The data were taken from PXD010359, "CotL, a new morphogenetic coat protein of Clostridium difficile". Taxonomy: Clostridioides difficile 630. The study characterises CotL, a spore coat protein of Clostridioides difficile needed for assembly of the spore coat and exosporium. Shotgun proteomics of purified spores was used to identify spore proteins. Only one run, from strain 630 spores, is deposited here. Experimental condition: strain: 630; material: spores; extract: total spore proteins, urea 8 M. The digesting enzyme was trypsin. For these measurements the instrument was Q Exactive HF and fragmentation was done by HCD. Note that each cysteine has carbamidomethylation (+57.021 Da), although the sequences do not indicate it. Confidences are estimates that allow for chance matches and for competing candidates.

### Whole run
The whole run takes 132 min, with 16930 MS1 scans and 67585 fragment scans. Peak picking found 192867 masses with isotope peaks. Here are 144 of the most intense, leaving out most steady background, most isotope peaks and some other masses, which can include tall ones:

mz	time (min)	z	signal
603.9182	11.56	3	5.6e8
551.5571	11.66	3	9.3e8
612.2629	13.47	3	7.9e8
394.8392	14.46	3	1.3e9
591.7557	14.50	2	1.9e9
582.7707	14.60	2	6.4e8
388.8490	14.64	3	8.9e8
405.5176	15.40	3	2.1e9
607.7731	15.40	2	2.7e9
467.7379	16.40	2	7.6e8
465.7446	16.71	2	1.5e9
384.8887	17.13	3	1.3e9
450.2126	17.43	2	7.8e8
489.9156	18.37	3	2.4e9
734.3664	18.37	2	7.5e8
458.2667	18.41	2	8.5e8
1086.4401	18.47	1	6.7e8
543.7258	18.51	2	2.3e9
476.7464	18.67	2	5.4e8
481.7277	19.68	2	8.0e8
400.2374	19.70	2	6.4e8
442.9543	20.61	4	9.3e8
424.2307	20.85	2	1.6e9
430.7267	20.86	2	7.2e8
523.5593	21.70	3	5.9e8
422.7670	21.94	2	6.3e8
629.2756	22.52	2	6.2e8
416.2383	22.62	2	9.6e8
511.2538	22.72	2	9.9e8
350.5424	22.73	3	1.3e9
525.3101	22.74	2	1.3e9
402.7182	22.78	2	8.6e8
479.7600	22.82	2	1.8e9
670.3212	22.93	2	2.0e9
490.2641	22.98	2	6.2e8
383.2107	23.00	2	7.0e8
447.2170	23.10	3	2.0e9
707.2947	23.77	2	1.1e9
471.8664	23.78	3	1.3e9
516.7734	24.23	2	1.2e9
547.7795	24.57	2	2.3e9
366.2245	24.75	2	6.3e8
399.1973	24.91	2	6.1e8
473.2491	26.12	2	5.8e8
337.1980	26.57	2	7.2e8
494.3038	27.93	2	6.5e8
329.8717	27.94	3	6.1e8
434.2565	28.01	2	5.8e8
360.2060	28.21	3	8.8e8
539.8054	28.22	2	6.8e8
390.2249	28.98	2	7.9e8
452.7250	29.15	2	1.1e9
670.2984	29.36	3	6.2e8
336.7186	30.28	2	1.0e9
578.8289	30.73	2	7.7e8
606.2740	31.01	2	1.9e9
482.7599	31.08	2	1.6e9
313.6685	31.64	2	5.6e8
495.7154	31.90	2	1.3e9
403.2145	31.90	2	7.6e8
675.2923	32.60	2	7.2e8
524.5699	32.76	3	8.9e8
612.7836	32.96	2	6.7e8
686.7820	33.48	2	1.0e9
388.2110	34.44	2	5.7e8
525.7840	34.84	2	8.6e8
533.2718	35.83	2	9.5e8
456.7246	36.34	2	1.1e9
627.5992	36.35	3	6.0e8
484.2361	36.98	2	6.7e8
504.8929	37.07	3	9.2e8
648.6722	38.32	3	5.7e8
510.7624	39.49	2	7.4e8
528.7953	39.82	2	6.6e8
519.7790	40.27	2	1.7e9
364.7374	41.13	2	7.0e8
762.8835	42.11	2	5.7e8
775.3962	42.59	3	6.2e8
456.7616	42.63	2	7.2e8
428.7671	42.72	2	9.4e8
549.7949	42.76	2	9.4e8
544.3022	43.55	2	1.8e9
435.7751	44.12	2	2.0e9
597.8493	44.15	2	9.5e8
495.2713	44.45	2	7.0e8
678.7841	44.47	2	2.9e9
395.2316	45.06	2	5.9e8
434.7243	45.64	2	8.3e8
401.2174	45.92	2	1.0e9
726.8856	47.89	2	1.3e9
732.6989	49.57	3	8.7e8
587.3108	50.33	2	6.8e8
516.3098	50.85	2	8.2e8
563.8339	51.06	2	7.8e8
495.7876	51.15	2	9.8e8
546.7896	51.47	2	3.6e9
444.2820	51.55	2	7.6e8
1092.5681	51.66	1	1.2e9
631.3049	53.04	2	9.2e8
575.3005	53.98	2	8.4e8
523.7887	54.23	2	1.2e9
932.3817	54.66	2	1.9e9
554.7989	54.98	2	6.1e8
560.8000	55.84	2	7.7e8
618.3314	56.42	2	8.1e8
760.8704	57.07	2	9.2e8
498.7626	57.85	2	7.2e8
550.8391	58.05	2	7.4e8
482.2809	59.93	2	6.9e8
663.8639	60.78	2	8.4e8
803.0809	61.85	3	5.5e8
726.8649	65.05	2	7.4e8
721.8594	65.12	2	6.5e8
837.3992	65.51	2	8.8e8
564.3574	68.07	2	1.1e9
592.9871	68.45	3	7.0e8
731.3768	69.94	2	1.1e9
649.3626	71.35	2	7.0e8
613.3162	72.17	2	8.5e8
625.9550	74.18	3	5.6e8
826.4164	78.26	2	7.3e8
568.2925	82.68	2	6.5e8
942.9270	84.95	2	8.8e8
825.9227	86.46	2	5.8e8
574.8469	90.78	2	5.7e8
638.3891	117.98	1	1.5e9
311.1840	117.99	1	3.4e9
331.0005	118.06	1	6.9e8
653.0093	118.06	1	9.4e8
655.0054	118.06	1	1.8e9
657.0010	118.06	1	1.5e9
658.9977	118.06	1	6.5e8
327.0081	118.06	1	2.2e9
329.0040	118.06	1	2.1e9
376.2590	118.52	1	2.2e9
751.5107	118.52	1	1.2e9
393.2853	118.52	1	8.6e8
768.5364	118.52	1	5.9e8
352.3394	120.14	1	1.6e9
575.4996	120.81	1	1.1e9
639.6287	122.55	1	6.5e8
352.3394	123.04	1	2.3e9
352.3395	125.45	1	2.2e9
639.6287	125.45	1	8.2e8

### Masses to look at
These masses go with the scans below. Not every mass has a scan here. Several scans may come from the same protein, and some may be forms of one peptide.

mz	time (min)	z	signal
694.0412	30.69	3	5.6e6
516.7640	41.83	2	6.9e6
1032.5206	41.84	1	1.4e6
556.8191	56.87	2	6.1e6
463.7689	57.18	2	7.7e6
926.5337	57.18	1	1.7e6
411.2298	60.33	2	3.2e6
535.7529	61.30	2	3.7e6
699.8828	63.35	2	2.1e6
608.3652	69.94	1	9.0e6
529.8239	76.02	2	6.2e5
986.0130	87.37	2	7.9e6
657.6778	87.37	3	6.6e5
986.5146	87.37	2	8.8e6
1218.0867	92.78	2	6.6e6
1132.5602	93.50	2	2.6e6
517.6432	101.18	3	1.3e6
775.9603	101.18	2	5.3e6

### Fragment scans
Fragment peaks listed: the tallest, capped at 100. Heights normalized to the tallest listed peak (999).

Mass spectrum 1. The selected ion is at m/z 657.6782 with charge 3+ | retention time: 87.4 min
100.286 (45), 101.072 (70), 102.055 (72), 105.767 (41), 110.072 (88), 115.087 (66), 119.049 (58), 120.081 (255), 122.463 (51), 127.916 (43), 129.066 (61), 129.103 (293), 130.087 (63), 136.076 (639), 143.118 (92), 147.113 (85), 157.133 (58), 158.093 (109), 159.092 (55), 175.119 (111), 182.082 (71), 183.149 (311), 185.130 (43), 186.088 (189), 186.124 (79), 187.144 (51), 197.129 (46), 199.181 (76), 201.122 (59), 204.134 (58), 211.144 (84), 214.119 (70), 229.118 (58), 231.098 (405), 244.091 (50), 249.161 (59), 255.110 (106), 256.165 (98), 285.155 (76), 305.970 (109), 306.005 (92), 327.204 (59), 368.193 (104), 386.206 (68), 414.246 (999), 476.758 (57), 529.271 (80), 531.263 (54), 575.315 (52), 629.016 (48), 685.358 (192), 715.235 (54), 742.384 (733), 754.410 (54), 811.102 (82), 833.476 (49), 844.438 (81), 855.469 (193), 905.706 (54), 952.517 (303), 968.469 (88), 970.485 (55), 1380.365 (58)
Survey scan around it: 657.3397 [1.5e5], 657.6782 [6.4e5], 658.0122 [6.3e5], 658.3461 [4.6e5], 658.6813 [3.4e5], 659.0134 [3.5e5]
Call: NASIYILDEPIGGVDPAAR
Conf.: 0.99
Alternatives: none
Fragment ions: 175.119 y1 | 414.246 y4 | 529.271 y5 | 685.358 y7 | 742.384 y8 | 855.469 y9 | 952.517 y10 | 476.758 y10++ | 186.088 b2 | 386.206 b4 | 255.110 b3-H2O | 368.193 b4-H2O | 531.263 b5-H2O | 158.093 a2 | 183.149 int. PI-CO | 201.122 int. SI | 211.144 int. PI | 214.119 int. GGV | 229.118 int. LD | 327.204 int. IGGV | 102.055 Imm-E | 136.076 Imm-Y

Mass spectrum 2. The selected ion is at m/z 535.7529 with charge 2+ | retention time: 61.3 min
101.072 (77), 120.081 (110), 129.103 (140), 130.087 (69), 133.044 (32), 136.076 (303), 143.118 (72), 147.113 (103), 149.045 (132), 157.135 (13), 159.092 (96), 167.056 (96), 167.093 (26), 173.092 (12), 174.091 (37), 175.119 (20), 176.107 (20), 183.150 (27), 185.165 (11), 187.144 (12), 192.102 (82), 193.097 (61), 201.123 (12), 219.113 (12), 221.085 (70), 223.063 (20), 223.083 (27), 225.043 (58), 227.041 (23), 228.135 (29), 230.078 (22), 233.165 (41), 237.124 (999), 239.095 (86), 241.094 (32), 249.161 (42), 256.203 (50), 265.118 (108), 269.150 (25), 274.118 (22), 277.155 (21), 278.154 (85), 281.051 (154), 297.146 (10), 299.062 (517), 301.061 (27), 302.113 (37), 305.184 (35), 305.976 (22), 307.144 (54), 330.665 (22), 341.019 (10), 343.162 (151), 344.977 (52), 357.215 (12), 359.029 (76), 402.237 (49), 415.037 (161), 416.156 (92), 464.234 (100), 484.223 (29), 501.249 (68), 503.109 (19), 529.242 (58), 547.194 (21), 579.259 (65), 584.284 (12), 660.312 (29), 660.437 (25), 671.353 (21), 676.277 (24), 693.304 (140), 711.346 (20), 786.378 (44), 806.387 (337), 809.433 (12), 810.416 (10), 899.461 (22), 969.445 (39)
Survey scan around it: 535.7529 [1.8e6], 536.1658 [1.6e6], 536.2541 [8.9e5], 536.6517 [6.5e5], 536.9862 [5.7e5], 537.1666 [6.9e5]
Call: TYLNDWMK
Conf.: 0.99
Alternatives: none
Fragment ions: 147.113 y1 | 278.154 y2 | 464.234 y3 | 579.259 y4 | 693.304 y5 | 806.387 y6 | 969.445 y7 | 265.118 b2 | 129.103 y1-H2O | 130.087 y1-NH3 | 676.277 y5-NH3 | 237.124 a2 | 228.135 int. LN | 230.078 int. ND | 249.161 int. YL-CO | 274.118 int. DW-CO | 277.155 int. YL | 302.113 int. DW | 343.162 int. LND | 416.156 int. NDW | 529.242 int. LNDW | 547.194 int. NDWM | 136.076 Imm-Y | 159.092 Imm-W

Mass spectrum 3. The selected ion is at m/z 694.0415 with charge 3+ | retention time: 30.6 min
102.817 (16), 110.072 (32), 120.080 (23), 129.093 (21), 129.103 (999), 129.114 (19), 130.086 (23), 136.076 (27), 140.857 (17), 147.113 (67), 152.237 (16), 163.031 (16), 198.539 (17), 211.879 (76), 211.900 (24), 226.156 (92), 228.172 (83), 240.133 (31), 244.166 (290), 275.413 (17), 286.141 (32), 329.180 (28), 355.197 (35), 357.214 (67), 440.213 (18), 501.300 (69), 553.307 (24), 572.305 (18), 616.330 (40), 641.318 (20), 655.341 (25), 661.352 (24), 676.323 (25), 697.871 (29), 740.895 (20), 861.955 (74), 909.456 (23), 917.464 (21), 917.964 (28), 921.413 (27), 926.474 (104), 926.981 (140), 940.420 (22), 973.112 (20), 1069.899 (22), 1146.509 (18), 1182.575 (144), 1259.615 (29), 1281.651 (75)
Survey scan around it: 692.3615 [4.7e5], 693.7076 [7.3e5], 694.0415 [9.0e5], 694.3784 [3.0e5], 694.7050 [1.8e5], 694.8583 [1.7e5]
Call: VKESGALLVGGHTVDDKEPK at M+1
Conf.: 0.99
Alternatives: none
Fragment ions: 147.113 y1 | 244.166 y2 | 501.300 y4 | 616.330 y5 | 1182.575 y11 | 1281.651 y12 | 641.318 y12++ | 697.871 y13++ | 861.955 y17++ | 926.474 y18++ | 228.172 b2 | 357.214 b3 | 572.305 b6 | 129.103 y1-H2O | 130.086 y1-NH3 | 226.156 y2-H2O | 355.197 y3-H2O | 917.464 y18-H2O++ | 917.964 y18-NH3++ | 329.180 int. SGAL | 110.072 Imm-H | 926.981 y18++ 13C

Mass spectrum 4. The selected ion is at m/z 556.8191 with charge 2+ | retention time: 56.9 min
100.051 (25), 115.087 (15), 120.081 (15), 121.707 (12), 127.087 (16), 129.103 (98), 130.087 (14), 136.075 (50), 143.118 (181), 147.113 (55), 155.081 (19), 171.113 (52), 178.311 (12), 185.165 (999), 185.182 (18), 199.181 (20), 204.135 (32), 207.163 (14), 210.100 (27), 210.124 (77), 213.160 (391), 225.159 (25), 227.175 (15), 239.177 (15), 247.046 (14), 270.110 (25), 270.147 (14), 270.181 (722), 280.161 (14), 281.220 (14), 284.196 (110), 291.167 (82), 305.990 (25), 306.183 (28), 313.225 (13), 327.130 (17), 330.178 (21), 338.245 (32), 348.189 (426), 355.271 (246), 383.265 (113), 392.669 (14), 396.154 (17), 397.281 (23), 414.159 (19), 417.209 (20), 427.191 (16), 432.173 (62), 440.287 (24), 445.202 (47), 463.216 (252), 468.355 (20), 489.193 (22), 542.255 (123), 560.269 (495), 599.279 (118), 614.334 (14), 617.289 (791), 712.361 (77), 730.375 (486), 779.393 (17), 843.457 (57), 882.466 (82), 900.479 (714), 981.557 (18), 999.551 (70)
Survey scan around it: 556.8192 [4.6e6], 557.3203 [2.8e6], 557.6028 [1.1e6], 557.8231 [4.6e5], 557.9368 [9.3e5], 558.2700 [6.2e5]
Call: IVGLLGPN(+0.98)GSGK
Conf.: 0.50
Alternatives: IVGIIGPN(+0.98)GSGK 0.50
I/L variants: identical fragment masses.
Fragment ions for the first candidate: 147.113 y1 | 204.135 y2 | 291.167 y3 | 348.189 y4 | 463.216 y5 | 560.269 y6 | 617.289 y7 | 730.375 y8 | 843.457 y9 | 900.479 y10 | 999.551 y11 | 213.160 b2 | 270.181 b3 | 383.265 b4 | 129.103 y1-H2O | 130.087 y1-NH3 | 330.178 y4-H2O | 445.202 y5-H2O | 542.255 y6-H2O | 599.279 y7-H2O | 712.361 y8-H2O | 882.466 y10-H2O | 185.165 a2 | 355.271 a4 | 127.087 int. GP-CO | 143.118 int. GL-CO | 155.081 int. GP | 171.113 int. GL | 199.181 int. LL-CO | 227.175 int. LL | 270.110 int. GPN(+0.98) | 284.196 int. GLL | 327.130 int. GPN(+0.98)G

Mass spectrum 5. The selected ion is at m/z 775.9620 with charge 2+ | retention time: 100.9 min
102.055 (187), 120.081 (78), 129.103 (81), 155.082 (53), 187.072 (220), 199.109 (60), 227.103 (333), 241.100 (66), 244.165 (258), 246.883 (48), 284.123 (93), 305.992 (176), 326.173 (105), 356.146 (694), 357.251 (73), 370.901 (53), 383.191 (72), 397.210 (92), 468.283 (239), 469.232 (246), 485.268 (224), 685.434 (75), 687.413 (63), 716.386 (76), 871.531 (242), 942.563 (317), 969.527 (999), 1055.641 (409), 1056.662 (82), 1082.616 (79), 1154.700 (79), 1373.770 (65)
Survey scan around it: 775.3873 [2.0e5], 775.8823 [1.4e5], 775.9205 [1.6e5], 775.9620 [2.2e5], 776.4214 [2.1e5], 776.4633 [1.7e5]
Call: IGPEVLASVLSQLPK
Conf.: 0.99
Alternatives: none
Fragment ions: 244.165 y2 | 357.251 y3 | 685.434 y6 | 871.531 y8 | 942.563 y9 | 1055.641 y10 | 1154.700 y11 | 397.210 b4 | 129.103 y1-H2O | 468.283 y4-NH3 | 284.123 int. GPE | 326.173 int. PEV | 383.191 int. GPEV | 102.055 Imm-E

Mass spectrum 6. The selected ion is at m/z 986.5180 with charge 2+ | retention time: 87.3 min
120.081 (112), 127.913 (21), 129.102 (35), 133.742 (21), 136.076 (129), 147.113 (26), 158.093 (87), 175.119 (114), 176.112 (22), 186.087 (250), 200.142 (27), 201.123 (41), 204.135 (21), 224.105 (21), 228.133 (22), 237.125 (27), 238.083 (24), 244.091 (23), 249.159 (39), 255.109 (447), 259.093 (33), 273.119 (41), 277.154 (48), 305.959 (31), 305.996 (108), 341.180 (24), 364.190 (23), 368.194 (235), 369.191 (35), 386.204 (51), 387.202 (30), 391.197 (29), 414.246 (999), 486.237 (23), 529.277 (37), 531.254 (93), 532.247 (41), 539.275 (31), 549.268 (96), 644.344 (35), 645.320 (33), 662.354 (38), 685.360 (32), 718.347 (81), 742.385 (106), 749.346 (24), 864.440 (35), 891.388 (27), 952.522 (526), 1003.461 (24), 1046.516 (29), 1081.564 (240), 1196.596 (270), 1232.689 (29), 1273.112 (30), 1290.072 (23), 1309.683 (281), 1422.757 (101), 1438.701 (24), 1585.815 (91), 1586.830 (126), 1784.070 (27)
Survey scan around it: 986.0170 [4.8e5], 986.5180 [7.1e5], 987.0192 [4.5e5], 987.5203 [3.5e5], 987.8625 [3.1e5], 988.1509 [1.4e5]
Call: NASIYILDEPIGGVDPAAR at M+1
Conf.: 0.99
Alternatives: none
Fragment ions: 175.119 y1 | 414.246 y4 | 529.277 y5 | 685.360 y7 | 742.385 y8 | 952.522 y10 | 1081.564 y11 | 1196.596 y12 | 1309.683 y13 | 1422.757 y14 | 1585.815 y15 | 186.087 b2 | 273.119 b3 | 386.204 b4 | 549.268 b5 | 662.354 b6 | 255.109 b3-H2O | 368.194 b4-H2O | 531.254 b5-H2O | 644.344 b6-H2O | 645.320 b6-NH3 | 158.093 a2 | 201.123 int. SI | 228.133 int. IGG | 249.159 int. IY-CO | 277.154 int. IY | 136.076 Imm-Y | 1586.830 y15 13C

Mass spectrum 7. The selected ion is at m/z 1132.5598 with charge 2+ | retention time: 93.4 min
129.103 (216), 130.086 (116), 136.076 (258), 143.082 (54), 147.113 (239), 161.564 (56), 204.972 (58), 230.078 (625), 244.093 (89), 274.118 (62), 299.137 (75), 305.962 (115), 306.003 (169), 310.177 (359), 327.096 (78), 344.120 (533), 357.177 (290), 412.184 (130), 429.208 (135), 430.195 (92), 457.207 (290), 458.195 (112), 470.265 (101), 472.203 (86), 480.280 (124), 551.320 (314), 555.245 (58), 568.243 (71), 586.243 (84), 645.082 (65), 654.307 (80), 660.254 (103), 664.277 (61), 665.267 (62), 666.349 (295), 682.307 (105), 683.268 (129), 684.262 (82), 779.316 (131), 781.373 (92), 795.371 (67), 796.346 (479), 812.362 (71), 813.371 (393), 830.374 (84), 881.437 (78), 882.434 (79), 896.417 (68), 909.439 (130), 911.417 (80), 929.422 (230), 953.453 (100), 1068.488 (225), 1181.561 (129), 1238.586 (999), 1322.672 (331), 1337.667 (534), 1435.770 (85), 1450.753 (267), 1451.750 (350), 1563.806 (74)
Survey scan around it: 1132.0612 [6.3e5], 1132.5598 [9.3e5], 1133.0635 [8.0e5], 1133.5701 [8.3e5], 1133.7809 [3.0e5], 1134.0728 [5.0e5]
Call: NDNIENLLVGLDTADDAAVYK at M+1
Conf.: 0.99
Alternatives: none
Fragment ions: 147.113 y1 | 310.177 y2 | 480.280 y4 | 551.320 y5 | 666.349 y6 | 781.373 y7 | 953.453 y9 | 1068.488 y10 | 1181.561 y11 | 1238.586 y12 | 1337.667 y13 | 1450.753 y14 | 1563.806 y15 | 230.078 b2 | 344.120 b3 | 457.207 b4 | 586.243 b5 | 813.371 b7 | 129.103 y1-H2O | 130.086 y1-NH3 | 327.096 b3-NH3 | 568.243 b5-H2O | 683.268 b6-NH3 | 795.371 b7-H2O | 796.346 b7-NH3 | 909.439 b8-NH3 | 429.208 a4 | 143.082 int. AA | 244.093 int. EN | 357.177 int. NIE | 470.265 int. IENL | 472.203 int. DNIE | 136.076 Imm-Y | 1451.750 y14 13C

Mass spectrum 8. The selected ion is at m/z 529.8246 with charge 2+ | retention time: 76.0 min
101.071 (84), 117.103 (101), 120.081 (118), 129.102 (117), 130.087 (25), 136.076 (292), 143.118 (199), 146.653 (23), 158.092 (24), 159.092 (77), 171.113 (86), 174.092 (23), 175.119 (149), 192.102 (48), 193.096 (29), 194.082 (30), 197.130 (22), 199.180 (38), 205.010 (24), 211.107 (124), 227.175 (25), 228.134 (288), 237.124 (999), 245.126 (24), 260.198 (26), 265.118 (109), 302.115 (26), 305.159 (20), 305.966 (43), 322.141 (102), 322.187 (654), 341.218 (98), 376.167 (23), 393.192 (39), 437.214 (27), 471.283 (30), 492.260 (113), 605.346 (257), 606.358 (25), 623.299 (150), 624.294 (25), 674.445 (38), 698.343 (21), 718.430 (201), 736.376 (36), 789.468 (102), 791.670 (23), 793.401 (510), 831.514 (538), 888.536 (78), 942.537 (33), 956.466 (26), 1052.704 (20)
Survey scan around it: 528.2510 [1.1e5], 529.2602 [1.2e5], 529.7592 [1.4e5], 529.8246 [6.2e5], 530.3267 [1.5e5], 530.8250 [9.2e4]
Call: VQLILVMSR
Conf.: 0.99
Alternatives: none
Fragment ions: 175.119 y1 | 393.192 y3 | 492.260 y4 | 605.346 y5 | 718.430 y6 | 831.514 y7 | 228.134 b2 | 341.218 b3 | 158.092 y1-NH3 | 245.126 y2-NH3 | 376.167 y3-NH3 | 942.537 y8-NH3 | 471.283 y8-H2O++ | 211.107 b2-NH3 | 101.071 Imm-Q
Likely interfering peptide: TYGLWDFR, 2+, precursor 529.26. Ions: 265.118 b2 | 322.141 b3 | 322.187 y2 | 437.214 y3 | 623.299 y4 | 736.376 y5 | 793.401 y6 | 956.466 y7

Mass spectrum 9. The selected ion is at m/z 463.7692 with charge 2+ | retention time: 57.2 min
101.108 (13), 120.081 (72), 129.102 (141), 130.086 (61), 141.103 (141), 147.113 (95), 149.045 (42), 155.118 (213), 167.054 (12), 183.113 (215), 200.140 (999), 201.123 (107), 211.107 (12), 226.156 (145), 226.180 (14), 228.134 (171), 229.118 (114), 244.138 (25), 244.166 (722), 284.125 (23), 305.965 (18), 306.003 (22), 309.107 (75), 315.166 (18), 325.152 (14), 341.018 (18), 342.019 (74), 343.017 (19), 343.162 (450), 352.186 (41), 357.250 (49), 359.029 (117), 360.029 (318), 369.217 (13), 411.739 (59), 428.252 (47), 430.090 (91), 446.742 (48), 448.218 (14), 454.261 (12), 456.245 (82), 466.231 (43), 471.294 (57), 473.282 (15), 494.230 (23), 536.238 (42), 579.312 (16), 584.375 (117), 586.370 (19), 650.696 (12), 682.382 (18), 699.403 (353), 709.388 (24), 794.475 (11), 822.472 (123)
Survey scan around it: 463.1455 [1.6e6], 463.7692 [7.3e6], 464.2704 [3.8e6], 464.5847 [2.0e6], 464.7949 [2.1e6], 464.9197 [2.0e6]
Call: NIDLNIPK
Conf.: 0.99
Alternatives: none
Fragment ions: 147.113 y1 | 244.166 y2 | 357.250 y3 | 471.294 y4 | 584.375 y5 | 699.403 y6 | 228.134 b2 | 343.162 b3 | 456.245 b4 | 129.102 y1-H2O | 130.086 y1-NH3 | 226.156 y2-H2O | 454.261 y4-NH3 | 682.382 y6-NH3 | 794.475 y7-H2O | 211.107 b2-NH3 | 325.152 b3-H2O | 200.140 a2 | 315.166 a3 | 428.252 a4 | 201.123 int. ID-CO | 229.118 int. ID | 101.108 Imm-K

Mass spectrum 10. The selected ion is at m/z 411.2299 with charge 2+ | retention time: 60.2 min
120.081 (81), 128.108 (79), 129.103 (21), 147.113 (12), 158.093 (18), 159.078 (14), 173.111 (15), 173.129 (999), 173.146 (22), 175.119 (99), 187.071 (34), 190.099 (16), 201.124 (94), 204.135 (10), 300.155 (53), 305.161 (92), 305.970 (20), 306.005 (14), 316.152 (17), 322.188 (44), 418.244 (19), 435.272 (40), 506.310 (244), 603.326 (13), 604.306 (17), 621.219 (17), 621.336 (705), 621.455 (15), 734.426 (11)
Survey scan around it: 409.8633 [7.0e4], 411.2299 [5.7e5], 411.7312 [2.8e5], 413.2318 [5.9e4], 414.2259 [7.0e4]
Call: SIDALFR
Conf.: 0.99
Alternatives: none
Fragment ions: 175.119 y1 | 322.188 y2 | 435.272 y3 | 506.310 y4 | 621.336 y5 | 734.426 y6 | 201.124 b2 | 316.152 b3 | 158.093 y1-NH3 | 305.161 y2-NH3 | 418.244 y3-NH3 | 603.326 y5-H2O | 604.306 y5-NH3 | 173.129 a2 | 159.078 int. DA-CO | 187.071 int. DA | 300.155 int. IDA | 120.081 Imm-F

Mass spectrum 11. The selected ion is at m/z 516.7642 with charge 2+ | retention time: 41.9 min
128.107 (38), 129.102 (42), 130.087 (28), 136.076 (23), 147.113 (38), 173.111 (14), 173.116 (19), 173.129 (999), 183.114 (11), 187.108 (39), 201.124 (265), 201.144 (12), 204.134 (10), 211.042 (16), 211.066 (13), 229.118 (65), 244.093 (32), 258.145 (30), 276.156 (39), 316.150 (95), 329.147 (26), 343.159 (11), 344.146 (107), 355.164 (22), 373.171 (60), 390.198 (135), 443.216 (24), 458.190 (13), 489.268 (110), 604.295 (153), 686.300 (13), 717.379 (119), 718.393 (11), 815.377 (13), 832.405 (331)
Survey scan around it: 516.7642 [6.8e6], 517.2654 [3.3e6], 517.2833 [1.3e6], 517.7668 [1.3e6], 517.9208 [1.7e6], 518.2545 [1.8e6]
Call: SLDIDVNEK
Conf.: 0.99
Alternatives: none
Fragment ions: 147.113 y1 | 276.156 y2 | 390.198 y3 | 489.268 y4 | 604.295 y5 | 717.379 y6 | 832.405 y7 | 201.124 b2 | 316.150 b3 | 129.102 y1-H2O | 130.087 y1-NH3 | 258.145 y2-H2O | 373.171 y3-NH3 | 815.377 y7-NH3 | 183.114 b2-H2O | 173.129 a2 | 229.118 int. LD | 244.093 int. NE | 329.147 int. DVN | 343.159 int. VNE | 344.146 int. DID | 443.216 int. DIDV | 458.190 int. DVNE

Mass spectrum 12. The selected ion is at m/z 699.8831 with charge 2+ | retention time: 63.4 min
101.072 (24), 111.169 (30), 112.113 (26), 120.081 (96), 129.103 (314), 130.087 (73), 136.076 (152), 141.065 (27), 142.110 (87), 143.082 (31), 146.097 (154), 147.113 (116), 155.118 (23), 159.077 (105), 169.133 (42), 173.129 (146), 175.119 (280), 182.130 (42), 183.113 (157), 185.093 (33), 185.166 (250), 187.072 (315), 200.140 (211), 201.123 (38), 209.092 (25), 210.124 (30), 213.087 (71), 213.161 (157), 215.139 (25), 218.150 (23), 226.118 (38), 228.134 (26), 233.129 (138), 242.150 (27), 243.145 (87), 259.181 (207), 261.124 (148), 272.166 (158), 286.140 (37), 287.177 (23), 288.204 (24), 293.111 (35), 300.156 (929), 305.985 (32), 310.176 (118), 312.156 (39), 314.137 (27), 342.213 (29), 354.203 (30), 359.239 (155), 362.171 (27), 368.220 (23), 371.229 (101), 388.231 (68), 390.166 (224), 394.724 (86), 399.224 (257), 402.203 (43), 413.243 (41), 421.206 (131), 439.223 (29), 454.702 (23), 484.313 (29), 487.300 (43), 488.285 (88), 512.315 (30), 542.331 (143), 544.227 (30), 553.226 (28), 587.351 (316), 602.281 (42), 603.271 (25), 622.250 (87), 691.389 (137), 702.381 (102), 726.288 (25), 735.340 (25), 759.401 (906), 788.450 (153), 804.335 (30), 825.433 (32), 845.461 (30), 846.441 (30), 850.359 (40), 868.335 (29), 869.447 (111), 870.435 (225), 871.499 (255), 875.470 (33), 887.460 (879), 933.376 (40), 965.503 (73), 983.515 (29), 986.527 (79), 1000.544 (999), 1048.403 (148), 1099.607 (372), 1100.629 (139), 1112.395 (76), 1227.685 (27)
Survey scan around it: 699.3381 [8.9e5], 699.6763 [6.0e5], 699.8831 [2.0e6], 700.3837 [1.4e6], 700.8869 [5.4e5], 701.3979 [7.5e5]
Call: GEIVLQGDVEAIR
Conf.: 0.99
Alternatives: none
Fragment ions: 175.119 y1 | 288.204 y2 | 359.239 y3 | 488.285 y4 | 587.351 y5 | 702.381 y6 | 759.401 y7 | 887.460 y8 | 1000.544 y9 | 1099.607 y10 | 187.072 b2 | 300.156 b3 | 399.224 b4 | 342.213 y3-NH3 | 869.447 y8-H2O | 870.435 y8-NH3 | 983.515 y9-NH3 | 159.077 a2 | 371.229 a4 | 185.166 int. IV-CO | 213.161 int. IV | 242.150 int. LQ | 413.243 int. VEAI | 101.072 Imm-Q

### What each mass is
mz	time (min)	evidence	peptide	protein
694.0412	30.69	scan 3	VKESGALLVGGHTVDDKEPK at M+1	selD
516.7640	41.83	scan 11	SLDIDVNEK	ABC-type transport system, multidrug-family ATP-binding protein (Q186H3)
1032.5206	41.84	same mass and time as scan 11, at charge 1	SLDIDVNEK	ABC-type transport system, multidrug-family ATP-binding protein (Q186H3)
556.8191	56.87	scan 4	IVGLLGPN(+0.98)GSGK (I or L uncertain)	ABC-type transport system, multidrug-family ATP-binding protein (Q186H3)
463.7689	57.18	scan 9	NIDLNIPK	ABC-type transport system, multidrug-family ATP-binding protein (Q186H3)
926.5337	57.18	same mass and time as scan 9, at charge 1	NIDLNIPK	ABC-type transport system, multidrug-family ATP-binding protein (Q186H3)
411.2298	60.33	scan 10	SIDALFR	ABC-type transport system, multidrug-family ATP-binding protein (Q186H3)
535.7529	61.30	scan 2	TYLNDWMK	ABC-type transport system, multidrug-family ATP-binding protein (Q186H3)
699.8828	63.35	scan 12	GEIVLQGDVEAIR	ABC-type transport system, multidrug-family ATP-binding protein (Q186H3)
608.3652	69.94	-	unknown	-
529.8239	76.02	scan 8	VQLILVMSR	ABC-type transport system, multidrug-family ATP-binding protein (Q186H3)
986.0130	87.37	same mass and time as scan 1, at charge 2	NASIYILDEPIGGVDPAAR	ABC-type transport system, multidrug-family ATP-binding protein (Q186H3)
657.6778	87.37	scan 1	NASIYILDEPIGGVDPAAR	ABC-type transport system, multidrug-family ATP-binding protein (Q186H3)
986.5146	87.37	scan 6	NASIYILDEPIGGVDPAAR at M+1	ABC-type transport system, multidrug-family ATP-binding protein (Q186H3)
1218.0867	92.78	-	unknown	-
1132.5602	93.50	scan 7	NDNIENLLVGLDTADDAAVYK at M+1	selD
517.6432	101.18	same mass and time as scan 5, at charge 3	IGPEVLASVLSQLPK	selD
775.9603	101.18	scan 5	IGPEVLASVLSQLPK	selD

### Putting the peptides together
- Scans 1, 2, 4, 6, 8, 9, 10, 11 and 12: 8 peptides of ABC-type transport system, multidrug-family ATP-binding protein (CD630_16180, Q186H3). These scans cover residues 31-38, 41-52, 92-99, 125-133, 145-172, 212-224 and 230-236 of its 241 residues.
- Scans 3, 5 and 7: 3 peptides of Selenide, water dikinase (selD, Q182I1). These scans cover residues 21-56 and 128-147 of its 348 residues.